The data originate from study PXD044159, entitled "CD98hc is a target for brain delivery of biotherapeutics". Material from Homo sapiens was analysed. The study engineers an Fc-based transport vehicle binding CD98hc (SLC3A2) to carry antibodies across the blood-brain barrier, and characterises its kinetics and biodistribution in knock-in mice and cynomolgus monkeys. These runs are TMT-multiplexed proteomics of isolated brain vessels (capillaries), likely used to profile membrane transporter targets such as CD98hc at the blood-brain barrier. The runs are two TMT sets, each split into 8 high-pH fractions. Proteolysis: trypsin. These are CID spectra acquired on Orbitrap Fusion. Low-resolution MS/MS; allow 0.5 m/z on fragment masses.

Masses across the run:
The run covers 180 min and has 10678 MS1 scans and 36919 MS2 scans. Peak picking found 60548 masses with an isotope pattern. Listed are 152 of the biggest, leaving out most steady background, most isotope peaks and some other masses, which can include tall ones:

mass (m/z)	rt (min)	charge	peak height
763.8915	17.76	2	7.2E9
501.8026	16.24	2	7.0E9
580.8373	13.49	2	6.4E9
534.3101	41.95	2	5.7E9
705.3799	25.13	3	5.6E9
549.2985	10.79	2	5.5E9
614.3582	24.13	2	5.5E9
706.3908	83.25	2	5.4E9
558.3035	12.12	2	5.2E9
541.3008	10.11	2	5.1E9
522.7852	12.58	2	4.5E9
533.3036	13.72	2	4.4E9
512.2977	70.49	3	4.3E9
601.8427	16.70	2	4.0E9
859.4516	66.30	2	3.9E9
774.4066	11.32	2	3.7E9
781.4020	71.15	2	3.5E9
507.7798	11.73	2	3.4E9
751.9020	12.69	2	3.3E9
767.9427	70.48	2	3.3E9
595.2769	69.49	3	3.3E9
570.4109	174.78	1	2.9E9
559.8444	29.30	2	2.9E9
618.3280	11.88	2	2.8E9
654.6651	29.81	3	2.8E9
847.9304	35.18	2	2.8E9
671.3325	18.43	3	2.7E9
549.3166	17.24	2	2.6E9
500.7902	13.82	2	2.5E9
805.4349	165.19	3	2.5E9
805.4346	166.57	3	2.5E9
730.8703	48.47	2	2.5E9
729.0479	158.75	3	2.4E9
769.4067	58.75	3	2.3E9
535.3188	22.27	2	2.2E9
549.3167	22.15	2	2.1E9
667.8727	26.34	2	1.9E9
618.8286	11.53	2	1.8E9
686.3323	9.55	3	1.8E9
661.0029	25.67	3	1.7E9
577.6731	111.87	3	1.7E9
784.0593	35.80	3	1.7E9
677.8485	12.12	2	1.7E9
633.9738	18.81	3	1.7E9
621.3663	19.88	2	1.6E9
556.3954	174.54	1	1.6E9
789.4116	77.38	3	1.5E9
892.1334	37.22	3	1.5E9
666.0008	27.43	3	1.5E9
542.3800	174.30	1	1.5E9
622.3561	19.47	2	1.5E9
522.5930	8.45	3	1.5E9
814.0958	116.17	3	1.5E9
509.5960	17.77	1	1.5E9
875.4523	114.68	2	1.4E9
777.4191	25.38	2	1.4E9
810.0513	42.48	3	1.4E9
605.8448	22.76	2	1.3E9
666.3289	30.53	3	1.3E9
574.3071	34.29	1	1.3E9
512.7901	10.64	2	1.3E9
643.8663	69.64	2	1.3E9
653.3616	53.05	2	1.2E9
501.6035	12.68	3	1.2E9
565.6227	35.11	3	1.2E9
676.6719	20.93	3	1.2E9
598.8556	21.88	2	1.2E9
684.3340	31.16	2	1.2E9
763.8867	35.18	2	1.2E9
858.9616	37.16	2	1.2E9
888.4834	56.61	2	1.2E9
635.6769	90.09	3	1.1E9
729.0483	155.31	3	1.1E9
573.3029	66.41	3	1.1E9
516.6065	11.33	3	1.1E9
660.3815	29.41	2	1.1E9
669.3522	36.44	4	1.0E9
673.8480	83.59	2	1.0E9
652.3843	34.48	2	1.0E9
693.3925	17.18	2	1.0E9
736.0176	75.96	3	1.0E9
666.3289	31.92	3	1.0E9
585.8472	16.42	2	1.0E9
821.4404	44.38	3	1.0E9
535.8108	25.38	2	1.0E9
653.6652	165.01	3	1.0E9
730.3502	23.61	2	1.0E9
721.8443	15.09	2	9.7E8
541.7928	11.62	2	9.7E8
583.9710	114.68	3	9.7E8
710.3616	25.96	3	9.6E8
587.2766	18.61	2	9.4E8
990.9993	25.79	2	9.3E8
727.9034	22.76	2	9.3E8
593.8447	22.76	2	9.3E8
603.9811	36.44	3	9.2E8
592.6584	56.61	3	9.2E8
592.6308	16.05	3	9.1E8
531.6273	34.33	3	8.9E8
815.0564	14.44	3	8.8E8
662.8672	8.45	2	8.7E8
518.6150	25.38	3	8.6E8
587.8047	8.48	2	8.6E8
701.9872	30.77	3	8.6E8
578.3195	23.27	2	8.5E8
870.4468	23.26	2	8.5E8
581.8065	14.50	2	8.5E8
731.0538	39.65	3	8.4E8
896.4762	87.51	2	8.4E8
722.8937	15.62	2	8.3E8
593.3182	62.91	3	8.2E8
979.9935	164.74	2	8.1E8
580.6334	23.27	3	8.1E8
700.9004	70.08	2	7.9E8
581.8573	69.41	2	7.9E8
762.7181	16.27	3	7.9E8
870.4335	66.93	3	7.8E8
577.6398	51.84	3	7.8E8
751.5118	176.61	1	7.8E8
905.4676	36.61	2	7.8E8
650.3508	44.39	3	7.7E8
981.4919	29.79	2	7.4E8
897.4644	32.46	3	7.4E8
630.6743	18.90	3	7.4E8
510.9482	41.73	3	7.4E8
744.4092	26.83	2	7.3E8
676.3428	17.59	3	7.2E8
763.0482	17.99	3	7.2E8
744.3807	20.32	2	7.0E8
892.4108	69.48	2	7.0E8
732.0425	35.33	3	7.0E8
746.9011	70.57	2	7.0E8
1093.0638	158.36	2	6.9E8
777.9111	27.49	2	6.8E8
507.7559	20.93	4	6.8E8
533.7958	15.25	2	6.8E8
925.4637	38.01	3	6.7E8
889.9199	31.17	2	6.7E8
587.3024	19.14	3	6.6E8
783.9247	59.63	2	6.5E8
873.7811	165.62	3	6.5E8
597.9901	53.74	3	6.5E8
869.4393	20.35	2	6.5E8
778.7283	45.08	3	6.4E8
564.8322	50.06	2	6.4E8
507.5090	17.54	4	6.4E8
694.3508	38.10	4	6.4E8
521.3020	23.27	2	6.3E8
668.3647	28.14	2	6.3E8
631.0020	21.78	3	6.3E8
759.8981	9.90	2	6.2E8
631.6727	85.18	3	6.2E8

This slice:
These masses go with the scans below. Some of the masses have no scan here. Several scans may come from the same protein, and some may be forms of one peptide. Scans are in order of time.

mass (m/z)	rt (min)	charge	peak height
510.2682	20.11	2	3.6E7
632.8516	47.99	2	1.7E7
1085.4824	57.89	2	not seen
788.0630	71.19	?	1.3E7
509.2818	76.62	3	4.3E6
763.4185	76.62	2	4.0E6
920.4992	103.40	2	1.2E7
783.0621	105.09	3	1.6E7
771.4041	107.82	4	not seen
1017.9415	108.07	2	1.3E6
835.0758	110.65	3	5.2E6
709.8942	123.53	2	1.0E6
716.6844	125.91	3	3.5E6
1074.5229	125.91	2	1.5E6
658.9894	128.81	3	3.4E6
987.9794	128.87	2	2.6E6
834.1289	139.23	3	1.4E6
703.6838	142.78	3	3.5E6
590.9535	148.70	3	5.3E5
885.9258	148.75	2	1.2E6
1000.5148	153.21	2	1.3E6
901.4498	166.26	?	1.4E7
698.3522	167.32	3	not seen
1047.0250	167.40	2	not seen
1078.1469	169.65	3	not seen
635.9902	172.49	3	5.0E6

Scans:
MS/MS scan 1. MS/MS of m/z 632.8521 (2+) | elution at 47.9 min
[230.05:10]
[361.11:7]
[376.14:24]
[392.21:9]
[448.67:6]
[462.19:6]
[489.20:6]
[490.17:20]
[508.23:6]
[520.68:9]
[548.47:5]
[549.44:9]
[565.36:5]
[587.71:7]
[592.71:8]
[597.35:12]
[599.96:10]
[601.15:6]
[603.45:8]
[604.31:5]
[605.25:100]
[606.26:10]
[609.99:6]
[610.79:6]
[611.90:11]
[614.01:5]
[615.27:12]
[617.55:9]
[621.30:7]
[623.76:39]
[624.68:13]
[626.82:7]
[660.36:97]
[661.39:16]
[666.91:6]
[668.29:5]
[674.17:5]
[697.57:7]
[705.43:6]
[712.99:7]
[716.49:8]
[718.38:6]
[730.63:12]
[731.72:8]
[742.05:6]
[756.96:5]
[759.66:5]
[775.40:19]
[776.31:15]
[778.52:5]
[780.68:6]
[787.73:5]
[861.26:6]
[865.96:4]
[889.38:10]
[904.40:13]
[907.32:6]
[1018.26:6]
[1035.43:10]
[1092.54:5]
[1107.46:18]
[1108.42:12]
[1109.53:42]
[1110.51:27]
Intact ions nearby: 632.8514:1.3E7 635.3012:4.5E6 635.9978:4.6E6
Peak assignments:
376.14 y1+
489.20 y2+
603.45 y3+
660.36 y4+
775.40 y5+
904.40 y6+
361.11 b1+
490.17 b2+
605.25 b3+
776.31 b5+
889.38 b6+
462.19 a2+
623.76 precursor-H2O++
606.26 b3+ 13C
661.39 y4+ 13C
Rank 1: [+229.1629]-MEDGNIK[+229.1629]
Estimated confidence: 0.90
Competing matches: none close
Source protein: Integrin alpha-1 (ITGA1, P56199)

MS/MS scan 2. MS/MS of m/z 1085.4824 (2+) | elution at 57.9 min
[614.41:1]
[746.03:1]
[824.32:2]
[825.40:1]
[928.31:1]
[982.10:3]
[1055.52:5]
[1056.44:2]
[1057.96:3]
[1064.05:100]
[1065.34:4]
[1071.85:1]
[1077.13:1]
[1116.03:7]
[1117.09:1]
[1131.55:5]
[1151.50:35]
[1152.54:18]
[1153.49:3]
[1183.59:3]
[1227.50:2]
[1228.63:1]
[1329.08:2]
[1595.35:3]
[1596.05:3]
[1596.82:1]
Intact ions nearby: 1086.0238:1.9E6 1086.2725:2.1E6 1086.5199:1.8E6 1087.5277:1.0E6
Peak assignments: none made
Rank 1: not identified

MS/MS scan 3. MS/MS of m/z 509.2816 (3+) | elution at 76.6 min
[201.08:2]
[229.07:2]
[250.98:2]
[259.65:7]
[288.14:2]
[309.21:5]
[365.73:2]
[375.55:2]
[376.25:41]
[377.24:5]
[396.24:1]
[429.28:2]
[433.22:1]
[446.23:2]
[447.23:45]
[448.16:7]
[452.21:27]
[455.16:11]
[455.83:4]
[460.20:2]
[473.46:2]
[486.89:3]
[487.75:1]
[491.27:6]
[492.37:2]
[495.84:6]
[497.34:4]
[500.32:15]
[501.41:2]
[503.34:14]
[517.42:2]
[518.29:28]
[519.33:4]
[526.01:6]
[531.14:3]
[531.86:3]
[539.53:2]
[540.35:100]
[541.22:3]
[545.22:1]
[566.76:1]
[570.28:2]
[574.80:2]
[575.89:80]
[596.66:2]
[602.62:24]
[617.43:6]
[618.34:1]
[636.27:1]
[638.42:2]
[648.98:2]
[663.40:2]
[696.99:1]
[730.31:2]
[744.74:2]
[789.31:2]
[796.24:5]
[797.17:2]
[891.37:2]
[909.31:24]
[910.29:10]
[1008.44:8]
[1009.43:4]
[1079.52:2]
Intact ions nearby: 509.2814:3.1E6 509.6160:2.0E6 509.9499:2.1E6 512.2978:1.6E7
Peak assignments:
376.25 y1+
447.23 y2+
518.29 y3+
259.65 y3++
617.43 y4+
309.21 y4++
365.73 y5++
796.24 b7+
909.31 b8+
455.16 b8++
1008.44 b9+
540.35 b10++
575.89 b11++
500.32 y3-H2O+
446.23 b8-H2O++
495.84 b9-H2O++
503.34 precursor-H2O+++
377.24 y1+ 13C
448.16 y2+ 13C
501.41 y3-H2O+ 13C
519.33 y3+ 13C
618.34 y4+ 13C
797.17 b7+ 13C
910.29 b8+ 13C
1009.43 b9+ 13C
Rank 1: YSSTEEVLVAAK[+229.1629]
Estimated confidence: 0.99
Competing matches: none close
Source protein: Integrin alpha-1 (ITGA1, P56199)

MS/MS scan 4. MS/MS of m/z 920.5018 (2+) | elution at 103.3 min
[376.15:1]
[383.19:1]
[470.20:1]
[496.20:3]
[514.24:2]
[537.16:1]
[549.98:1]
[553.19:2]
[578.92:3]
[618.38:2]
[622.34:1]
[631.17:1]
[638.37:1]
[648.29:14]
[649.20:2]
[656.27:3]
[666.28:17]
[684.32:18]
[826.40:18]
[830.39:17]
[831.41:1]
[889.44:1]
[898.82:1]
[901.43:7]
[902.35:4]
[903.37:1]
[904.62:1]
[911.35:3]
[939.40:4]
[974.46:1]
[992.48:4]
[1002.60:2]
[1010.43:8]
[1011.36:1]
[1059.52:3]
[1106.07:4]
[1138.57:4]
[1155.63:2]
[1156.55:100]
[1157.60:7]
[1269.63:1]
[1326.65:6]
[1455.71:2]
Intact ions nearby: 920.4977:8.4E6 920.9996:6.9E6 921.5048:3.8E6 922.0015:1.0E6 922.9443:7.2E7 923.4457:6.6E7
Peak assignments:
618.38 y3+
830.39 y5+
901.43 y6+
1002.60 y7+
1059.52 y8+
1156.55 y9+
578.92 y9++
1326.65 y11+
826.40 y14++
684.32 b7+
939.40 b10+
1010.43 b11+
1138.57 y9-H2O+
496.20 b5-H2O+
553.19 b6-H2O+
666.28 b7-H2O+
992.48 b11-H2O+
656.27 a7+
831.41 y5+ 13C
902.35 y6+ 13C
1011.36 b11+ 13C
1157.60 y9+ 13C
Rank 1: TSPVEGLPGTAPDLEK[+229.1629]
Estimated confidence: 0.99
Competing matches: none close
Source protein: Plasma membrane calcium-transporting ATPase 2 (ATP2B2, Q01814)

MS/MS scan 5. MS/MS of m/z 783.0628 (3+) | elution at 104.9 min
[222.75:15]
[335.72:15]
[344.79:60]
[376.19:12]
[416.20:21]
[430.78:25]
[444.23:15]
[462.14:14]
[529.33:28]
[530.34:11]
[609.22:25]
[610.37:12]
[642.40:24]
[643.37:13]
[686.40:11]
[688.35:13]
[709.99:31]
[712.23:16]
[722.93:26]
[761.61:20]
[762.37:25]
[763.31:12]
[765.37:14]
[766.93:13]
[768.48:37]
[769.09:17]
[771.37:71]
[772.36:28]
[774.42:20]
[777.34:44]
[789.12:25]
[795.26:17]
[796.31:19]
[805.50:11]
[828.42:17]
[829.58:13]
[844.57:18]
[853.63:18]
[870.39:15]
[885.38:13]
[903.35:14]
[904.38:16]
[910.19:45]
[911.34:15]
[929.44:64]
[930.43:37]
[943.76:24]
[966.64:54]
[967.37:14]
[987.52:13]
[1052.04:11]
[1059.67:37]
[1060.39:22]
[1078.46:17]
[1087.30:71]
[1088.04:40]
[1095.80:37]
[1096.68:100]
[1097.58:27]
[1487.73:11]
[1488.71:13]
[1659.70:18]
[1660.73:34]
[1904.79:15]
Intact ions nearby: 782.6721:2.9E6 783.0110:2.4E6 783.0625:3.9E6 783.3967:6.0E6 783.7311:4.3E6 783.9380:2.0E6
Peak assignments:
444.23 y3+
222.75 y3++
688.35 y5+
344.79 y5++
430.78 y7++
709.99 y13++
789.12 y15++
853.63 y16++
910.19 y17++
966.64 y18++
416.20 b1+
529.33 b2+
642.40 b3+
771.37 b4+
828.42 b5+
929.44 b6+
1487.73 b12+
1659.70 b14+
1087.30 b18++
844.57 y16-H2O++
1078.46 b18-NH3++ or b18-H2O++
777.34 precursor-H2O+++
530.34 b2+ 13C
643.37 b3+ 13C
772.36 b4+ 13C
930.43 b6+ 13C
1488.71 b12+ 13C
Rank 1: [+229.1629]-WLLEGTPSSASEGDEDLRR
Estimated confidence: 0.99
Competing matches: none close
Source protein: Paralemmin-1 (PALM, O75781)

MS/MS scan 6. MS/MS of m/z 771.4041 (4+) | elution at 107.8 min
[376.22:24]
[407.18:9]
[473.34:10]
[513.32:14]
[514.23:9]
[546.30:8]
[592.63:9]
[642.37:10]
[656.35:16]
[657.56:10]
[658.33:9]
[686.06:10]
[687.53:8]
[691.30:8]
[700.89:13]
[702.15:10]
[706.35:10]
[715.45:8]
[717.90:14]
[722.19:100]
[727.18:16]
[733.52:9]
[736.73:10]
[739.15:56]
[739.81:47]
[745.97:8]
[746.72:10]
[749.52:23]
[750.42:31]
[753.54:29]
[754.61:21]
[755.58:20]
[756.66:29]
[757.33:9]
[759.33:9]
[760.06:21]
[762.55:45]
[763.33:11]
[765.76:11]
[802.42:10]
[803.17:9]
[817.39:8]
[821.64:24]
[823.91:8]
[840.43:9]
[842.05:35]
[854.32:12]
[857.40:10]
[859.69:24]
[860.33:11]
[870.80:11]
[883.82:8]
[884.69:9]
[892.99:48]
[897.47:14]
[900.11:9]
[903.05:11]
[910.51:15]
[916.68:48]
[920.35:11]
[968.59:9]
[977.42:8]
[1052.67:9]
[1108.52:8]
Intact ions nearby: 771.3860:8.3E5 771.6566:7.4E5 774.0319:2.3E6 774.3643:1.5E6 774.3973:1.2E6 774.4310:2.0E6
Peak assignments:
376.22 y1+
513.32 y2+
842.05 y13++
910.51 y14++
1052.67 y17++
916.68 y24+++
407.18 b4+
749.52 b15++
700.89 b14++ or b21+++
739.15 b22+++ or y4+
892.99 b18++ or y23+++
Rank 1: VVHAVDGTAENGIHPLSSSEVDELIHK[+229.1629]
Estimated confidence: 0.99
Competing matches: none close
Source protein: Paralemmin-1 (PALM, O75781)

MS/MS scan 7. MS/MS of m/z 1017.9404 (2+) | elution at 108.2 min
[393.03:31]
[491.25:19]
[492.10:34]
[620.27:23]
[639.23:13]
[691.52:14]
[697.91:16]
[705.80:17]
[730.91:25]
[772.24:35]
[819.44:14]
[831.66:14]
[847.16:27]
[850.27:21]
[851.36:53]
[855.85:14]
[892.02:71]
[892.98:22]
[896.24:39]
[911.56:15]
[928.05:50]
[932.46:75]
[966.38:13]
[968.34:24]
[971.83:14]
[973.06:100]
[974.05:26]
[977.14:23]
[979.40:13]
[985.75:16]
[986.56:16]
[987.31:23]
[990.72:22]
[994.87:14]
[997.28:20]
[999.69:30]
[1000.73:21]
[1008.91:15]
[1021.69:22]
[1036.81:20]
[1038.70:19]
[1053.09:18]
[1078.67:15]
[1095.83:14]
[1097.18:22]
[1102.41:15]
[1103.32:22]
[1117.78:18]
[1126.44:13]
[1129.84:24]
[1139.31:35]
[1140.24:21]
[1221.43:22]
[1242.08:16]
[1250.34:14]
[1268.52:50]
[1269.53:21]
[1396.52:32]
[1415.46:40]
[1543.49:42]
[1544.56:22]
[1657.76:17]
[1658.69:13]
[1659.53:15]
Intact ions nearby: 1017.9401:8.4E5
Peak assignments: none made
Rank 1: none found

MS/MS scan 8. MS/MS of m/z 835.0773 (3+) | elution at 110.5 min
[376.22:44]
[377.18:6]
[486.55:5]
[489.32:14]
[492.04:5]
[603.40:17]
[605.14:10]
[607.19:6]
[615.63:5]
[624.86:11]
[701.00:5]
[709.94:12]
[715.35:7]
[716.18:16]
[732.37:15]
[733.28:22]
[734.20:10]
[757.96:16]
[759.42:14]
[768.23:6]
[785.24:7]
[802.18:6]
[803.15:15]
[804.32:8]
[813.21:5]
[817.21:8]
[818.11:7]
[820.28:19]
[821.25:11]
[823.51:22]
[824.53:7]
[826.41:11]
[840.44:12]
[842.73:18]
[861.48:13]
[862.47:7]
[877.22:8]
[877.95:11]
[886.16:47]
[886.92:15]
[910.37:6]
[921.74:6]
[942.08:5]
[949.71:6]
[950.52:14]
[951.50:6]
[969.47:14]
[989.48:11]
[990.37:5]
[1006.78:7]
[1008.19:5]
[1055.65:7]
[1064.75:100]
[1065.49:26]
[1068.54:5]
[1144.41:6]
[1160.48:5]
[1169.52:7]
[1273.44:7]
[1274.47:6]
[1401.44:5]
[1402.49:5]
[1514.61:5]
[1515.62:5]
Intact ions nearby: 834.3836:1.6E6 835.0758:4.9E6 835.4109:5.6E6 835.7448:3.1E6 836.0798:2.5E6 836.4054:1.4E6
Peak assignments:
376.22 y1+
489.32 y2+
603.40 y3+
732.37 y4+
861.48 y5+
989.48 y6+
842.73 y12++
886.16 y13++
921.74 y14++
1006.78 y16++
492.04 b4+
605.14 b5+
733.28 b7+
820.28 b8+
1144.41 b11+
1273.44 b12+
1401.44 b13+
1514.61 b14+
757.96 b14++
1064.75 b19++
716.18 b7-NH3+
802.18 b8-H2O+
803.15 b8-NH3+
377.18 y1+ 13C
734.20 b7+ 13C
804.32 b8-NH3+ 13C
821.25 b8+ 13C
862.47 y5+ 13C
990.37 y6+ 13C
1274.47 b12+ 13C
1402.49 b13+ 13C
1515.62 b14+ 13C
Rank 1: NC[+57.0215]GC[+57.0215]LGASPNLEQLQEENLK[+229.1629]
Estimated confidence: 0.99
Competing matches: none close
Source protein: Arginine--tRNA ligase, cytoplasmic (RARS1, P54136)

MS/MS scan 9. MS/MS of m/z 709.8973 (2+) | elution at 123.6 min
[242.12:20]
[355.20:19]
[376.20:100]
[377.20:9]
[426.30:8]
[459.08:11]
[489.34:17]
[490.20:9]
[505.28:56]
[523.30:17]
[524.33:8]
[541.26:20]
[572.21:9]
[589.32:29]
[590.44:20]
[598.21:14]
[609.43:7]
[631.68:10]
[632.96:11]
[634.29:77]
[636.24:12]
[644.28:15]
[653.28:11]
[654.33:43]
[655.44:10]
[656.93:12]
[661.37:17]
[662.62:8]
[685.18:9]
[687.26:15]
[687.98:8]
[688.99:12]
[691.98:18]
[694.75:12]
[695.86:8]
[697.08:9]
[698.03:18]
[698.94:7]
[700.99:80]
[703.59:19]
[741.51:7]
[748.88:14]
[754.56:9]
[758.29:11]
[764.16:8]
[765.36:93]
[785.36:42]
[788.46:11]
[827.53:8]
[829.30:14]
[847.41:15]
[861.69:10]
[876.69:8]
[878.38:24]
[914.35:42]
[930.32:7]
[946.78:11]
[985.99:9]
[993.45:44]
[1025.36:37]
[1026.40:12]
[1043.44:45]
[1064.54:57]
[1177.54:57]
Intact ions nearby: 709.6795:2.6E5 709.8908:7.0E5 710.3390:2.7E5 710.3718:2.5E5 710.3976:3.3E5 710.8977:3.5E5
Peak assignments:
376.20 y1+
505.28 y2+
634.29 y3+
765.36 y4+
878.38 y5+
993.45 y6+
1064.54 y7+
1177.54 y8+
589.32 y8++
653.28 y9++
242.12 b2+
355.20 b3+
426.30 b4+
541.26 b5+
654.33 b6+
785.36 b7+
914.35 b8+
1043.44 b9+
523.30 b5-H2O+
636.24 b6-H2O+
1025.36 b9-H2O+
700.99 precursor-H2O++
377.20 y1+ 13C
655.44 b6+ 13C
Rank 1: IQIADLMEEK[+229.1629]
Estimated confidence: 0.90
Competing matches: none close
Source protein: Gamma-interferon-inducible protein 16 (IFI16, Q16666) (or a close relative)

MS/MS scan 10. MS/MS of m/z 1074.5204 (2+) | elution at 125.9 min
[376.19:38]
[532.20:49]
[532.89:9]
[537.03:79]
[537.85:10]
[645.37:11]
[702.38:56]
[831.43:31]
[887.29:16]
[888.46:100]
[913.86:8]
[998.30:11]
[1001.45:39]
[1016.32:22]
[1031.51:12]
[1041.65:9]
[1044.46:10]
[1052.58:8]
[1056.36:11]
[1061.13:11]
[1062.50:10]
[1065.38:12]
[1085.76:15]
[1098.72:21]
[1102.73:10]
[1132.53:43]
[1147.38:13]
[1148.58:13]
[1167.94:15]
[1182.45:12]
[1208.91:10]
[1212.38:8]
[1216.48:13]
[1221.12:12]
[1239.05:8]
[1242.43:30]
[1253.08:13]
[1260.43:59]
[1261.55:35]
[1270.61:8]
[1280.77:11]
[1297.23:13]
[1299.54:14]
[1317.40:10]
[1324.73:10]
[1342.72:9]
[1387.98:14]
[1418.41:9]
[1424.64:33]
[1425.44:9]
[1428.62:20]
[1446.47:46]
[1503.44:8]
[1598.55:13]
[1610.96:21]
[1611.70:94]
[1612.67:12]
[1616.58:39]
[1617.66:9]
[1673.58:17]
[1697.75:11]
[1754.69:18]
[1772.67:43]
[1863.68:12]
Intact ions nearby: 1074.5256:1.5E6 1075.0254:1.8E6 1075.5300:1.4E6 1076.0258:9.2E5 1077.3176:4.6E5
Peak assignments:
376.19 y1+
532.20 y3+
645.37 y4+
702.38 y5+
831.43 y6+
888.46 y7+
1001.45 y8+
1132.53 y9+
1424.64 y11+
1697.75 y14+
913.86 y15++
887.29 b8+
1016.32 b9+
1147.38 b10+
1260.43 b11+
1317.40 b12+
1446.47 b13+
1503.44 b14+
1616.58 b15+
1673.58 b16+
1772.67 b17+
998.30 b9-H2O+
1242.43 b11-H2O+
1598.55 b15-H2O+
1754.69 b17-H2O+
1065.38 precursor-H2O++
1617.66 b15+ 13C
Rank 1: TGYESGEYEMLGEGLGVK[+229.1629]
Estimated confidence: 0.99
Competing matches: none close
Source protein: Dynactin subunit 2 (DCTN2, Q13561)

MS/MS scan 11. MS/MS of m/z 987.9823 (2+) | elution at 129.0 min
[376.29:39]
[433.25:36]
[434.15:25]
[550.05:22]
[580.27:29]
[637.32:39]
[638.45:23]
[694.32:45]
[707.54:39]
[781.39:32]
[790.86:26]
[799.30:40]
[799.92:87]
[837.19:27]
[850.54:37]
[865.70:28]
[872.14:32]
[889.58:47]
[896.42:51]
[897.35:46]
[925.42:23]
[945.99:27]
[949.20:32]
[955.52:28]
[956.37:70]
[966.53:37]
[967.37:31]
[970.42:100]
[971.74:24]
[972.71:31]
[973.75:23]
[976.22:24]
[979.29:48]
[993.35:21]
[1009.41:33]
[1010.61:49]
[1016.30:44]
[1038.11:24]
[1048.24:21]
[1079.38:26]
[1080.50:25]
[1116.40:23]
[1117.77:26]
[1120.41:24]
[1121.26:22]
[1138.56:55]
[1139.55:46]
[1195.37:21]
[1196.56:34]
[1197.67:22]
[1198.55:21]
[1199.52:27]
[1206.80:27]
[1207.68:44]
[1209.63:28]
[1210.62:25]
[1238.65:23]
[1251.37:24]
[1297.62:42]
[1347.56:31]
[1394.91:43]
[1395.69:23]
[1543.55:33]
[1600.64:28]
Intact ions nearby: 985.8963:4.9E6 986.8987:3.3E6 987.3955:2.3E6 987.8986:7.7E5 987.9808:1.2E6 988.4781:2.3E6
Peak assignments:
376.29 y1+
433.25 y2+
580.27 y3+
637.32 y4+
694.32 y5+
781.39 y6+
896.42 y7+
1009.41 y8+
1138.56 y9+
1209.63 y10+
837.19 b8+
1079.38 b10+
979.29 precursor-H2O++
1139.55 y9+ 13C
1210.62 y10+ 13C
Rank 1: SSDFLESAELDSGGFGK[+229.1629]
Estimated confidence: 0.99
Competing matches: none close
Source protein: Receptor-interacting serine/threonine-protein kinase 1 (RIPK1, Q13546)

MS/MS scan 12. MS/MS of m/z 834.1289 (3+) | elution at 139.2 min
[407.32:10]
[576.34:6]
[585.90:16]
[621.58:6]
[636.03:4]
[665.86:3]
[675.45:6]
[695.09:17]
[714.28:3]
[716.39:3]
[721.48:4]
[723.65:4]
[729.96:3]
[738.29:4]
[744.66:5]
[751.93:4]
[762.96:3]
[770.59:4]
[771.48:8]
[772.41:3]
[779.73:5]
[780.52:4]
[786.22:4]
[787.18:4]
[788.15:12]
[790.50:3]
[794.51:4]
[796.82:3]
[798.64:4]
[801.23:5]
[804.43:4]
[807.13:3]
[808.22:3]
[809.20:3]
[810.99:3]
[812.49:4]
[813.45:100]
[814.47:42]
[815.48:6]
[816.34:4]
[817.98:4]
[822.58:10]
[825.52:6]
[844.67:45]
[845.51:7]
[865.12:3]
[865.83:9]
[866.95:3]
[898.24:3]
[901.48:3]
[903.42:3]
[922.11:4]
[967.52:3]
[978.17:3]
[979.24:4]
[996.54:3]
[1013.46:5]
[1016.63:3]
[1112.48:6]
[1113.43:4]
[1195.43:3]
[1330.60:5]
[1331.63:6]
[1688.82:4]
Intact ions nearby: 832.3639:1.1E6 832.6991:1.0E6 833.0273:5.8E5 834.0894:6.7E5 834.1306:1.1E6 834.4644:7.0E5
Peak assignments:
716.39 y4+
813.45 y5+
407.32 y5++
585.90 y6++
695.09 y8++
744.66 y9++
801.23 y10++
865.83 y11++
922.11 y12++
979.24 y13++
771.48 b7+
1013.46 b9+
1112.48 b10+
1330.60 b12+
665.86 b12++
844.67 b13++
772.41 b7+ 13C
814.47 y5+ 13C
1113.43 b10+ 13C
Rank 1: DLEGENIEIVFAK[+229.1629]PPDQK[+229.1629]
Estimated confidence: 0.99
Competing matches: none close
Source protein: Heterogeneous nuclear ribonucleoprotein Q (SYNCRIP, O60506)

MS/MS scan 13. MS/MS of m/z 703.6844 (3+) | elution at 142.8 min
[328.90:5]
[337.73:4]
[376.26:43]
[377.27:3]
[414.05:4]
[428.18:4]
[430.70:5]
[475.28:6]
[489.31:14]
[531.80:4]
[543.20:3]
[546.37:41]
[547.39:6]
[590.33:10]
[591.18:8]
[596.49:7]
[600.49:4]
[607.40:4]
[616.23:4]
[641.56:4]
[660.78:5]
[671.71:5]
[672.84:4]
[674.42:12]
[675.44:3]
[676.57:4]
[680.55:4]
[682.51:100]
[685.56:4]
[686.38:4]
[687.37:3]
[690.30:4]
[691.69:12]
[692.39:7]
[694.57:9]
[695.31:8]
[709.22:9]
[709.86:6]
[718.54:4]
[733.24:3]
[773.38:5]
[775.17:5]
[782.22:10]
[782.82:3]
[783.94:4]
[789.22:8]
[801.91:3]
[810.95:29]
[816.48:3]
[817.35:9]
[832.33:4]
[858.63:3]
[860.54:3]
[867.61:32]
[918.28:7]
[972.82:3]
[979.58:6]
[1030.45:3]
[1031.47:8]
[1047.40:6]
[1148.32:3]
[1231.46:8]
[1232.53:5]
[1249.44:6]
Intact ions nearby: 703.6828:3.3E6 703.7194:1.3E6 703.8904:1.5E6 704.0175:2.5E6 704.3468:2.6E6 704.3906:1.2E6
Peak assignments:
376.26 y1+
489.31 y2+
546.37 y3+
674.42 y4+
337.73 y4++
860.54 y5+
430.70 y5++
531.80 y7++
596.49 y8++
660.78 y9++
783.94 y11++
543.20 b5+
690.30 b6+
789.22 b7+
918.28 b8+
1047.40 b9+
1249.44 b11+
782.22 b13++
810.95 b14++
867.61 b15++
1231.46 b11-H2O+
709.22 b12-H2O++
377.27 y1+ 13C
547.39 y3+ 13C
675.44 y4+ 13C
1232.53 b11-H2O+ 13C
Rank 1: NDALEM[+15.9949]VEETTWQGLK[+229.1629]
Estimated confidence: 0.99
Competing matches: none close
Source protein: Very long-chain specific acyl-CoA dehydrogenase, mitochondrial (ACADVL, P49748)

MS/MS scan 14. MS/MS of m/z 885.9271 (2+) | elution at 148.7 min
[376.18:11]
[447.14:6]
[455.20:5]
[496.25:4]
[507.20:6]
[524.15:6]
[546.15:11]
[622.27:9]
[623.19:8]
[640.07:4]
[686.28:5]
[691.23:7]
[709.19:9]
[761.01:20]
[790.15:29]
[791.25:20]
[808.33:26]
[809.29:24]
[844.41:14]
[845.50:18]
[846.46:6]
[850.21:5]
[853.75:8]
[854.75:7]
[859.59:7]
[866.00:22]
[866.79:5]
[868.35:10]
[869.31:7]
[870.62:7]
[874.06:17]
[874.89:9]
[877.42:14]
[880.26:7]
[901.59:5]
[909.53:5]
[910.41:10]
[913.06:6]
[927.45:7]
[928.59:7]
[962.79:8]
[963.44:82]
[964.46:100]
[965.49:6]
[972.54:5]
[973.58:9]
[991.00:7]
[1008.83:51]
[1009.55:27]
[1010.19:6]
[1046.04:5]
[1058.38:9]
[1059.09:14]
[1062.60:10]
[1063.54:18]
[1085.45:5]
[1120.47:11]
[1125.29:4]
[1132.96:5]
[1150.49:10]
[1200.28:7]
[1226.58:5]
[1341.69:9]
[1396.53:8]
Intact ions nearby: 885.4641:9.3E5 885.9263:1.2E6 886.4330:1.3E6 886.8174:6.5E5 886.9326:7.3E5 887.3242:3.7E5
Peak assignments:
376.18 y1+
507.20 y2+
622.27 y3+
963.44 y6+
1062.60 y7+
546.15 b5+
709.19 b6+
808.33 b7+
691.23 b6-H2O+
Rank 1: DESVDYVPMLDMK[+229.1629]
Estimated confidence: 0.99
Competing matches: none close
Source protein: Platelet-derived growth factor receptor beta (PDGFRB, P09619)

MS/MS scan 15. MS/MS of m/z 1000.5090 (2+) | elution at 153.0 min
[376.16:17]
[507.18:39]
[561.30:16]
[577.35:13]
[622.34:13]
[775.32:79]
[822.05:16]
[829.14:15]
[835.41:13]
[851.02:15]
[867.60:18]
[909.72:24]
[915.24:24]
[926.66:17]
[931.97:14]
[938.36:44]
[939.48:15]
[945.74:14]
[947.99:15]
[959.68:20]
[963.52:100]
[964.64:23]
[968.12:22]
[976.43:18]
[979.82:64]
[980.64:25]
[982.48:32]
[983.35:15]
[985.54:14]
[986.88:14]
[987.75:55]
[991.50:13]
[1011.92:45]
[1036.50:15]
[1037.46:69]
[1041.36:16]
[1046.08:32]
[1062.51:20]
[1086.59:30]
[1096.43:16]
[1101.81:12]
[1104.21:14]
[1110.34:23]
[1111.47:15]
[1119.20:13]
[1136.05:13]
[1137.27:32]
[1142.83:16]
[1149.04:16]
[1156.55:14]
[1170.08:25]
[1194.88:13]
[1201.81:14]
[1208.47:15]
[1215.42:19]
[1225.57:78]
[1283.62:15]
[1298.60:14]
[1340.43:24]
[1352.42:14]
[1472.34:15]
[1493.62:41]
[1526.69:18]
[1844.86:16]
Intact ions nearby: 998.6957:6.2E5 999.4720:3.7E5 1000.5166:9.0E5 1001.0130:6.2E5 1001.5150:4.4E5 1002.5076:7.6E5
Against scan 14, this peptide measures about 229.16 Da heavier. The peaks in common include that scan's y1+, y2+, y3+, y6+ and y7+. Moved by the same mass: that scan's b5+ to 775.32, b6+ to 938.36, b7+ to 1037.46.
Peak assignments:
376.16 y1+
507.18 y2+
622.34 y3+
963.52 y6+
1062.51 y7+
1225.57 y8+
1526.69 y11+
561.30 b3+
775.32 b5+
938.36 b6+
1037.46 b7+
1493.62 b11+
991.50 precursor-H2O++
939.48 b6+ 13C
964.64 y6+ 13C
Rank 1: [+229.1629]-DESVDYVPMLDMK[+229.1629]
Estimated confidence: 0.99
Competing matches: none close
Source protein: Platelet-derived growth factor receptor beta (PDGFRB, P09619)

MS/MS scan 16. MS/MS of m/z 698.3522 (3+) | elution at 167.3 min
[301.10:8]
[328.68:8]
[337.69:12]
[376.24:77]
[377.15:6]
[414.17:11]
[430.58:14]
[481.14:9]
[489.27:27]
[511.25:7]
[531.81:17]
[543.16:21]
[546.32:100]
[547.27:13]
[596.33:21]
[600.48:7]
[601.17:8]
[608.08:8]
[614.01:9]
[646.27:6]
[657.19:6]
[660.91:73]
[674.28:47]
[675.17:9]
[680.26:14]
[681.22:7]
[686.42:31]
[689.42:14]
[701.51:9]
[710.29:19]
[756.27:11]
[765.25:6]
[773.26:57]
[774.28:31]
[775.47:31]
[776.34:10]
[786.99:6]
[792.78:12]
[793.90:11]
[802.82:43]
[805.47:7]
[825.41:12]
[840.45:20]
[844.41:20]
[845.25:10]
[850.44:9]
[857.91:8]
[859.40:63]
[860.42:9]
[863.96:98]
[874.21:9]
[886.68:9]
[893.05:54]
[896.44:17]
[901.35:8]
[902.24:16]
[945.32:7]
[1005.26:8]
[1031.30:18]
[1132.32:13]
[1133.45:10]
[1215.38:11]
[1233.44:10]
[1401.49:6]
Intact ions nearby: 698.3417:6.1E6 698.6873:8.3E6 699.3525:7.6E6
Relative to scan 13, the neutral mass is about 16.00 Da lighter. Recurring here: scan 13's b5+, y1+, y2+, y3+, y5+, y7++, y8++ and y9++. Moved by the same mass, divided by the ion's charge: scan 13's b7+ to 773.26, b8+ to 902.24, b9+ to 1031.30, b11+ to 1233.44, b14++ to 802.82.
Peak assignments:
376.24 y1+
489.27 y2+
546.32 y3+
860.42 y5+
481.14 y6++
531.81 y7++
596.33 y8++
660.91 y9++
840.45 y12++
301.10 b3+
414.17 b4+
543.16 b5+
773.26 b7+
902.24 b8+
1031.30 b9+
1132.32 b10+
1233.44 b11+
802.82 b14++
859.40 b15++
657.19 b6-NH3+
756.27 b7-NH3+
1401.49 b12-H2O+
765.25 b13-H2O++
850.44 b15-H2O++
646.27 a6+
337.69 y4++ or b6++
674.28 y4+ or b6+
701.51 y10-H2O++ or b12-H2O++
710.29 y10++ or b12++
377.15 y1+ 13C
547.27 y3+ 13C
1133.45 b10+ 13C
Rank 1: NDALEMVEETTWQGLK[+229.1629]
Estimated confidence: 0.99
Competing matches: none close
Source protein: Very long-chain specific acyl-CoA dehydrogenase, mitochondrial (ACADVL, P49748)

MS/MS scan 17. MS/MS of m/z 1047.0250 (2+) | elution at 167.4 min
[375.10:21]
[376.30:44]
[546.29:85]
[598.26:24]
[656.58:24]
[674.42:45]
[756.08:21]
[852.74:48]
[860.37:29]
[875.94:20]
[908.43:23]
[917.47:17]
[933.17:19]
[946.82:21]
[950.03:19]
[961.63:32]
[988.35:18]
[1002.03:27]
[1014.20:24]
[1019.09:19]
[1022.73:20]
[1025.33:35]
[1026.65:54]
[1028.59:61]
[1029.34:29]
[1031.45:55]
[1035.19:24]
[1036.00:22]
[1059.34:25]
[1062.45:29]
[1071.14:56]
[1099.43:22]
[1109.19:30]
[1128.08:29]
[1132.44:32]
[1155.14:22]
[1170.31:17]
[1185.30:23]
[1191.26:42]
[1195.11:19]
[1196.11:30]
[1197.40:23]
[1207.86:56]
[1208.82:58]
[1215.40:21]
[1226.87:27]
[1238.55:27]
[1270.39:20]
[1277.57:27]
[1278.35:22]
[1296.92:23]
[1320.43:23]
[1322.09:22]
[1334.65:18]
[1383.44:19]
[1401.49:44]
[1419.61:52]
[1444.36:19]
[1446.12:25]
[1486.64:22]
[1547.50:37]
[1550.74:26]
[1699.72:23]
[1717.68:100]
The same neutral mass as scan 16, in a different charge state and at about the same time. The peaks in common include that scan's b9+, b10+, y1+, y3+ and y5+.
Peak assignments:
376.30 y1+
546.29 y3+
674.42 y4+
860.37 y5+
961.63 y6+
1062.45 y7+
1191.26 y8+
1320.43 y9+
1419.61 y10+
1550.74 y11+
1031.45 b9+
1132.44 b10+
1547.50 b13+
1717.68 b15+
756.08 b7-NH3+
1014.20 b9-NH3+
1215.40 b11-H2O+
1401.49 b12-H2O+
1699.72 b15-H2O+
Rank 1: NDALEMVEETTWQGLK[+229.1629]
Estimated confidence: 0.99
Competing matches: none close
Source protein: Very long-chain specific acyl-CoA dehydrogenase, mitochondrial (ACADVL, P49748)

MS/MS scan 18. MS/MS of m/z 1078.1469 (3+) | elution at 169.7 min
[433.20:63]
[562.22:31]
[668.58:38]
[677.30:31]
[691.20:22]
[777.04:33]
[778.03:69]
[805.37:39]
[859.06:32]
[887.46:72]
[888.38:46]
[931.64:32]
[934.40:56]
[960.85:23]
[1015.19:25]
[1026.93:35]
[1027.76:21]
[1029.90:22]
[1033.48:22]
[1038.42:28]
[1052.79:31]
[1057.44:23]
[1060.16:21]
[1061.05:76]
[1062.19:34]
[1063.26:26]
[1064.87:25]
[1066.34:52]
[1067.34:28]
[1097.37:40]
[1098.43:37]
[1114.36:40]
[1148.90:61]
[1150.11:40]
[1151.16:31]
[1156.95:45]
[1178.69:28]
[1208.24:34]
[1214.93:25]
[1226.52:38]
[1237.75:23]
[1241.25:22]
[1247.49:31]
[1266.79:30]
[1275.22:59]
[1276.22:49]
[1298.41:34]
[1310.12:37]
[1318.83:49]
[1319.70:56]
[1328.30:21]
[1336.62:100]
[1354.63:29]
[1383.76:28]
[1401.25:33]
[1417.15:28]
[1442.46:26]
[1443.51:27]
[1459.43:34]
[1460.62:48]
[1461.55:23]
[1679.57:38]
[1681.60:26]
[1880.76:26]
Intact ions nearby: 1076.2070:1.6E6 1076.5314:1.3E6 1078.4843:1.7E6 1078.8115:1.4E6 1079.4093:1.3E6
Peak assignments:
433.20 y2+
562.22 y3+
691.20 y4+
805.37 y5+
934.40 y6+
1097.37 y7+
677.30 y9++
859.06 y12++
887.46 y13++
960.85 y14++
1026.93 y15++
1148.90 y17++
1275.22 y20++
1318.83 y21++
1066.34 b10+
1459.43 b13+
1679.57 b15+
1214.93 b21++
1038.42 a10+
1442.46 y23++ or b13-NH3+
1067.34 b10+ 13C
Rank 1: NSM[+15.9949]TFSGPVEDMFGYTVQQYENEEGK[+229.1629]
Estimated confidence: 0.85
Competing matches: NSMTFSGP[+15.9949]VEDMFGYTVQQYENEEGK[+229.1629] (0.10)
Source protein: Integrin alpha-1 (ITGA1, P56199)

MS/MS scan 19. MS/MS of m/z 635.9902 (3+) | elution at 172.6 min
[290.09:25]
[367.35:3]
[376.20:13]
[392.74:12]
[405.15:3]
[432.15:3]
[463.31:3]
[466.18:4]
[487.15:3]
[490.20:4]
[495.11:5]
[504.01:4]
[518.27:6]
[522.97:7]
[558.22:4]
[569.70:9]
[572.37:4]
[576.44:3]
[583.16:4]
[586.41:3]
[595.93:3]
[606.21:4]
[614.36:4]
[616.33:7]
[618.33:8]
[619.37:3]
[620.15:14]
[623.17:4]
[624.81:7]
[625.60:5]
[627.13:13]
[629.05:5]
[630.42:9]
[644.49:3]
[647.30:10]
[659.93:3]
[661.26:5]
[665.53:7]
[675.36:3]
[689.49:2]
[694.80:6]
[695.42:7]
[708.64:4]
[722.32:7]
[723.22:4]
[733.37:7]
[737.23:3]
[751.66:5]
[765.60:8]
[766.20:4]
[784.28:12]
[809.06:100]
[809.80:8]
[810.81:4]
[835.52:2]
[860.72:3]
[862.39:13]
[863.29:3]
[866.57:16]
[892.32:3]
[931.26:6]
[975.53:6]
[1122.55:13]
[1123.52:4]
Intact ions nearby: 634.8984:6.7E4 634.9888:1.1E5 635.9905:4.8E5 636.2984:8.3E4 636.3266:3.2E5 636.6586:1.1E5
Peak assignments:
290.09 y2+
405.15 y3+
518.27 y4+
647.30 y5+
784.28 y6+
392.74 y6++
466.18 y7++
487.15 b3+
733.37 b5+
862.39 b6+
975.53 b7+
1122.55 b8+
630.42 b9++
694.80 b10++
809.06 b12++
866.57 b13++
616.33 b4-H2O+
863.29 b6+ 13C
1123.52 b8+ 13C
Rank 1: [+229.1629]-EGAFVELFHEIDDR
Estimated confidence: 0.99
Competing matches: none close
Source protein: Phospholipid-transporting ATPase ABCA1 (ABCA1, O95477)

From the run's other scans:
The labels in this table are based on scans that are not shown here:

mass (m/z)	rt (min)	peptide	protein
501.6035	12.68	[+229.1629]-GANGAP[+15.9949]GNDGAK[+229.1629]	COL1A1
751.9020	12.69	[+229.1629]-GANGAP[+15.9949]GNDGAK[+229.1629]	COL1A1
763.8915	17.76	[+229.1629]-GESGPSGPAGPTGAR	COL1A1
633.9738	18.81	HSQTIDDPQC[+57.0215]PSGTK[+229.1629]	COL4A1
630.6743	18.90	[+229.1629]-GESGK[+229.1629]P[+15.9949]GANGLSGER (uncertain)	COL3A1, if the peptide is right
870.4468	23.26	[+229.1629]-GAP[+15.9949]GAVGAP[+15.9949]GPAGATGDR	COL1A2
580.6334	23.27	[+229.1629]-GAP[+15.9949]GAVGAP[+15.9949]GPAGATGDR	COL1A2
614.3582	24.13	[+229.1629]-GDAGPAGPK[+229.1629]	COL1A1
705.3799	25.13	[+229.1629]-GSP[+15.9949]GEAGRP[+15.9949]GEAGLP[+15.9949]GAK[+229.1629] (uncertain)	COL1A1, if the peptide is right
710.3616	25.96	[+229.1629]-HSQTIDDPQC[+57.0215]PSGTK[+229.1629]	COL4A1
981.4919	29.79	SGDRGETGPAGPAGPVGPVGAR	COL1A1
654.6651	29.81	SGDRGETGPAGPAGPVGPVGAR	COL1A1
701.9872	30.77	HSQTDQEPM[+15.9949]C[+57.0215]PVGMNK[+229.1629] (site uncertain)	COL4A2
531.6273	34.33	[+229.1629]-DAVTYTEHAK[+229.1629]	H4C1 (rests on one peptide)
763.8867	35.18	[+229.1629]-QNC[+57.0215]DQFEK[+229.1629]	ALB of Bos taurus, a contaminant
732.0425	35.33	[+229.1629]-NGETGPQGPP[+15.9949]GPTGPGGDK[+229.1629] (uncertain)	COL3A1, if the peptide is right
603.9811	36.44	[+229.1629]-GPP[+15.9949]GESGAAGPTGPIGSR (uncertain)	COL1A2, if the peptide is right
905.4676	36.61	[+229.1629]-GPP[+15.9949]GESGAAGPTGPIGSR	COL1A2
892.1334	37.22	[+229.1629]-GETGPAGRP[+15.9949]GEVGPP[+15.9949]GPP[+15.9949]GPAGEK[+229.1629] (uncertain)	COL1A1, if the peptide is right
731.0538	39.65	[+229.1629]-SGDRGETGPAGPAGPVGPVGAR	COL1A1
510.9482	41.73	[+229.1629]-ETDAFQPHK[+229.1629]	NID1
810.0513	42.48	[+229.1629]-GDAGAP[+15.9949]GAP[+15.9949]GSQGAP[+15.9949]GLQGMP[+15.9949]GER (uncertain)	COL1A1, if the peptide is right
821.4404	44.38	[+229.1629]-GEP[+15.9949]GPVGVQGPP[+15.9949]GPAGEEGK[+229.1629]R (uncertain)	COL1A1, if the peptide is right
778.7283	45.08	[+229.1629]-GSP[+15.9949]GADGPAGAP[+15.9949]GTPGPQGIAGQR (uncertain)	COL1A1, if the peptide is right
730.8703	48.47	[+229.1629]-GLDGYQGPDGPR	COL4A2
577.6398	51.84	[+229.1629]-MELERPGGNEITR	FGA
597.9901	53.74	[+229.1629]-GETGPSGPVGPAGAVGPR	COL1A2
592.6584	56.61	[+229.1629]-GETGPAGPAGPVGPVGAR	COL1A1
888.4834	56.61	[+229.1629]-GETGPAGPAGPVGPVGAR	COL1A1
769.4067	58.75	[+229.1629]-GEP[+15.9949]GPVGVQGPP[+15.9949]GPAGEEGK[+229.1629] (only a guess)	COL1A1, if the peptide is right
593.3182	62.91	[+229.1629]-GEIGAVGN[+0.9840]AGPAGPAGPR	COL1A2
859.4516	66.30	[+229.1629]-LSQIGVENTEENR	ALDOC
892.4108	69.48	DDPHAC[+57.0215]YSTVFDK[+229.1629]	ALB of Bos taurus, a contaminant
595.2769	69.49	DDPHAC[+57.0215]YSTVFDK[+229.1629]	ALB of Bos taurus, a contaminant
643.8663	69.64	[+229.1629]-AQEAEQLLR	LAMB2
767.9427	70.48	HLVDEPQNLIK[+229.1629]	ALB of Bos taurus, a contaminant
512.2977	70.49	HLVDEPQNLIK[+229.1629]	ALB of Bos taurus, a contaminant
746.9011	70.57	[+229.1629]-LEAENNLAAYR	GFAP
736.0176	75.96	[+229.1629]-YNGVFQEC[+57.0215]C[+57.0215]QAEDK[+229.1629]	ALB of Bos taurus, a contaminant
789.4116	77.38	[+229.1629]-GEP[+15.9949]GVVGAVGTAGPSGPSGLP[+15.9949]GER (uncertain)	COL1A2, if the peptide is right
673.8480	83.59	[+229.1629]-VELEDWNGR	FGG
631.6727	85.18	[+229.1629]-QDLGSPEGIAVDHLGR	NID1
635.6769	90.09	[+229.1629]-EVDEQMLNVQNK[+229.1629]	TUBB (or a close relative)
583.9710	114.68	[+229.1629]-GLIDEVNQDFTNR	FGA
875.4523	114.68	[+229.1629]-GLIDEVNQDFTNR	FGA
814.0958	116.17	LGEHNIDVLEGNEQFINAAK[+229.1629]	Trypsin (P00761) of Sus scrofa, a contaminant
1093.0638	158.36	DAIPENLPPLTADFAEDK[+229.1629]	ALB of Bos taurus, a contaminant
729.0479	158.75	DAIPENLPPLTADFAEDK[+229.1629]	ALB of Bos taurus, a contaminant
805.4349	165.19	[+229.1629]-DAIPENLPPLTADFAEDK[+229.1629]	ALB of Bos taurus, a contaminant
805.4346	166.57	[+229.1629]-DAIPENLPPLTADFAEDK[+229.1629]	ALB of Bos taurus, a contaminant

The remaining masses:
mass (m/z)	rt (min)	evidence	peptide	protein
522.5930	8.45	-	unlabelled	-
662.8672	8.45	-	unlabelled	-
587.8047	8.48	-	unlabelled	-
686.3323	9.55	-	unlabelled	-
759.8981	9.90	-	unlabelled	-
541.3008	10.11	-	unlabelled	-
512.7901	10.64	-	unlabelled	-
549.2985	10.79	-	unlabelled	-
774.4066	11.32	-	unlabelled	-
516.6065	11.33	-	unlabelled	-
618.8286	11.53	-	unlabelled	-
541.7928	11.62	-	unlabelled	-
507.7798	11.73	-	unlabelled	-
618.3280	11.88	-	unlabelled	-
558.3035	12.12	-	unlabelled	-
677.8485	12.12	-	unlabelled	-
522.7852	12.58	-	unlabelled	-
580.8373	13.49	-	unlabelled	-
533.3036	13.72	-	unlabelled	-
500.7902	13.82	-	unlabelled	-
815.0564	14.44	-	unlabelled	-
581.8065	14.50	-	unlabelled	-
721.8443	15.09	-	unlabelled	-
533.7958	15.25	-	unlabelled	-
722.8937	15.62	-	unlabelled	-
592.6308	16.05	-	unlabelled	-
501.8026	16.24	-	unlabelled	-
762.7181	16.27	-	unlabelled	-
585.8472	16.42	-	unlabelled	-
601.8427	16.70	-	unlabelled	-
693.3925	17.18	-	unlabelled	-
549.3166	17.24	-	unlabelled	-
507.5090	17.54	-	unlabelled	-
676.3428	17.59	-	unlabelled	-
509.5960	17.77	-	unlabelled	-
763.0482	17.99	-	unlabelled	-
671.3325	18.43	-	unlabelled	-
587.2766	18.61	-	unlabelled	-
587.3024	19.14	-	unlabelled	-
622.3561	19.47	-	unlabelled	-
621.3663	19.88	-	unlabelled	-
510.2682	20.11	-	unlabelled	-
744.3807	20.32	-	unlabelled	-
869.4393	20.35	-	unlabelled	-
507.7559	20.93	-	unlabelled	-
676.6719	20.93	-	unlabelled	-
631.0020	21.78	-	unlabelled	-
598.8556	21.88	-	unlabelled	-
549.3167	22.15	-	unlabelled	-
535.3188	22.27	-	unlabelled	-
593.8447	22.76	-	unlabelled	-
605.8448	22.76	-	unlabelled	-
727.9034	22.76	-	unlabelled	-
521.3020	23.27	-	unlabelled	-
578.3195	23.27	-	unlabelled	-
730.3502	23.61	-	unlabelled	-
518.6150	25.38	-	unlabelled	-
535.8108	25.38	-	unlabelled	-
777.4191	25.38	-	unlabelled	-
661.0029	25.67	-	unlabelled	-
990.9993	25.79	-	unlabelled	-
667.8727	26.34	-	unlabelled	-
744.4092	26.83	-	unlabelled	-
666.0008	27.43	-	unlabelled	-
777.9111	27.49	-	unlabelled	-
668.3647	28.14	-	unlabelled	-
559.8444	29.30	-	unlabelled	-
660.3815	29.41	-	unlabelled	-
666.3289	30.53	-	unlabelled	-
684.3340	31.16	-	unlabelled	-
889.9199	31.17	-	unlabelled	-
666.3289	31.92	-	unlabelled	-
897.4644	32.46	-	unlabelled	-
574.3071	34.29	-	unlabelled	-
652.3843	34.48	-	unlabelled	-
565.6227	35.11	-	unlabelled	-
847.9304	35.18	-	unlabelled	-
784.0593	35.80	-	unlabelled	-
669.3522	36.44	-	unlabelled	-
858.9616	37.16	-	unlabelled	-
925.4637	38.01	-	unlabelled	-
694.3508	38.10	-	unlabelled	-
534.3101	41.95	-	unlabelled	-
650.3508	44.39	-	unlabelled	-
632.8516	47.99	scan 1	[+229.1629]-MEDGNIK[+229.1629]	ITGA1
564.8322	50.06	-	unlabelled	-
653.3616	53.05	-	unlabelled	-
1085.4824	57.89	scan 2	unlabelled	-
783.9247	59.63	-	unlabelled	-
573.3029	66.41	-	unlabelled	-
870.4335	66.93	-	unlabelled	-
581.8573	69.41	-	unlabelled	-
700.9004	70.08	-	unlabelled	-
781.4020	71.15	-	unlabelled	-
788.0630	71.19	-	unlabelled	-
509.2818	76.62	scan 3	YSSTEEVLVAAK[+229.1629]	ITGA1
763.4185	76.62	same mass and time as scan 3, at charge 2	YSSTEEVLVAAK[+229.1629]	ITGA1
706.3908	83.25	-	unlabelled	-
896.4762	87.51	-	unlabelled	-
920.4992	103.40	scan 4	TSPVEGLPGTAPDLEK[+229.1629]	ATP2B2
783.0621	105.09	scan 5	[+229.1629]-WLLEGTPSSASEGDEDLRR	PALM
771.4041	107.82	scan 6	VVHAVDGTAENGIHPLSSSEVDELIHK[+229.1629]	PALM
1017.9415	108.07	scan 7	unlabelled	-
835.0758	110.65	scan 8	NC[+57.0215]GC[+57.0215]LGASPNLEQLQEENLK[+229.1629]	RARS1
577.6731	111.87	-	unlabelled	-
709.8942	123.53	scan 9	IQIADLMEEK[+229.1629]	IFI16 (or a close relative)
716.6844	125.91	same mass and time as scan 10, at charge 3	TGYESGEYEMLGEGLGVK[+229.1629]	DCTN2
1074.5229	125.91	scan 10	TGYESGEYEMLGEGLGVK[+229.1629]	DCTN2
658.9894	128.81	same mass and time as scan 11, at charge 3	SSDFLESAELDSGGFGK[+229.1629]	RIPK1
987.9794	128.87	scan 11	SSDFLESAELDSGGFGK[+229.1629]	RIPK1
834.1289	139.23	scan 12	DLEGENIEIVFAK[+229.1629]PPDQK[+229.1629]	SYNCRIP
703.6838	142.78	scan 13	NDALEM[+15.9949]VEETTWQGLK[+229.1629]	ACADVL
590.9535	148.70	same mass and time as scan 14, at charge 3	DESVDYVPMLDMK[+229.1629]	PDGFRB
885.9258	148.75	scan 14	DESVDYVPMLDMK[+229.1629]	PDGFRB
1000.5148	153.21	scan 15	[+229.1629]-DESVDYVPMLDMK[+229.1629]	PDGFRB
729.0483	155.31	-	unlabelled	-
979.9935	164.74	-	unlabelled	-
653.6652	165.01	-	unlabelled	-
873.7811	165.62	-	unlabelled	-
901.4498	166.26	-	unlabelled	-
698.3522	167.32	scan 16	NDALEMVEETTWQGLK[+229.1629]	ACADVL
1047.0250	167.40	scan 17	NDALEMVEETTWQGLK[+229.1629]	ACADVL
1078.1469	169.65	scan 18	NSM[+15.9949]TFSGPVEDMFGYTVQQYENEEGK[+229.1629] (site uncertain)	ITGA1
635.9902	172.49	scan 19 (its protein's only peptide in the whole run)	[+229.1629]-EGAFVELFHEIDDR	ABCA1 (rests on one peptide)
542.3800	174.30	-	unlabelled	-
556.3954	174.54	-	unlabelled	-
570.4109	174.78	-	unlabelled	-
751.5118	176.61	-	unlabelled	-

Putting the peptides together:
- Scans 1, 3 and 18: 3 peptides of Integrin alpha-1 (ITGA1, P56199). These scans cover residues 35-60, 227-238 and 470-476 of its 1179 residues.
- Scans 5 and 6: 2 peptides of Paralemmin-1 (PALM, O75781). These scans cover residues 54-72 and 212-238 of its 387 residues.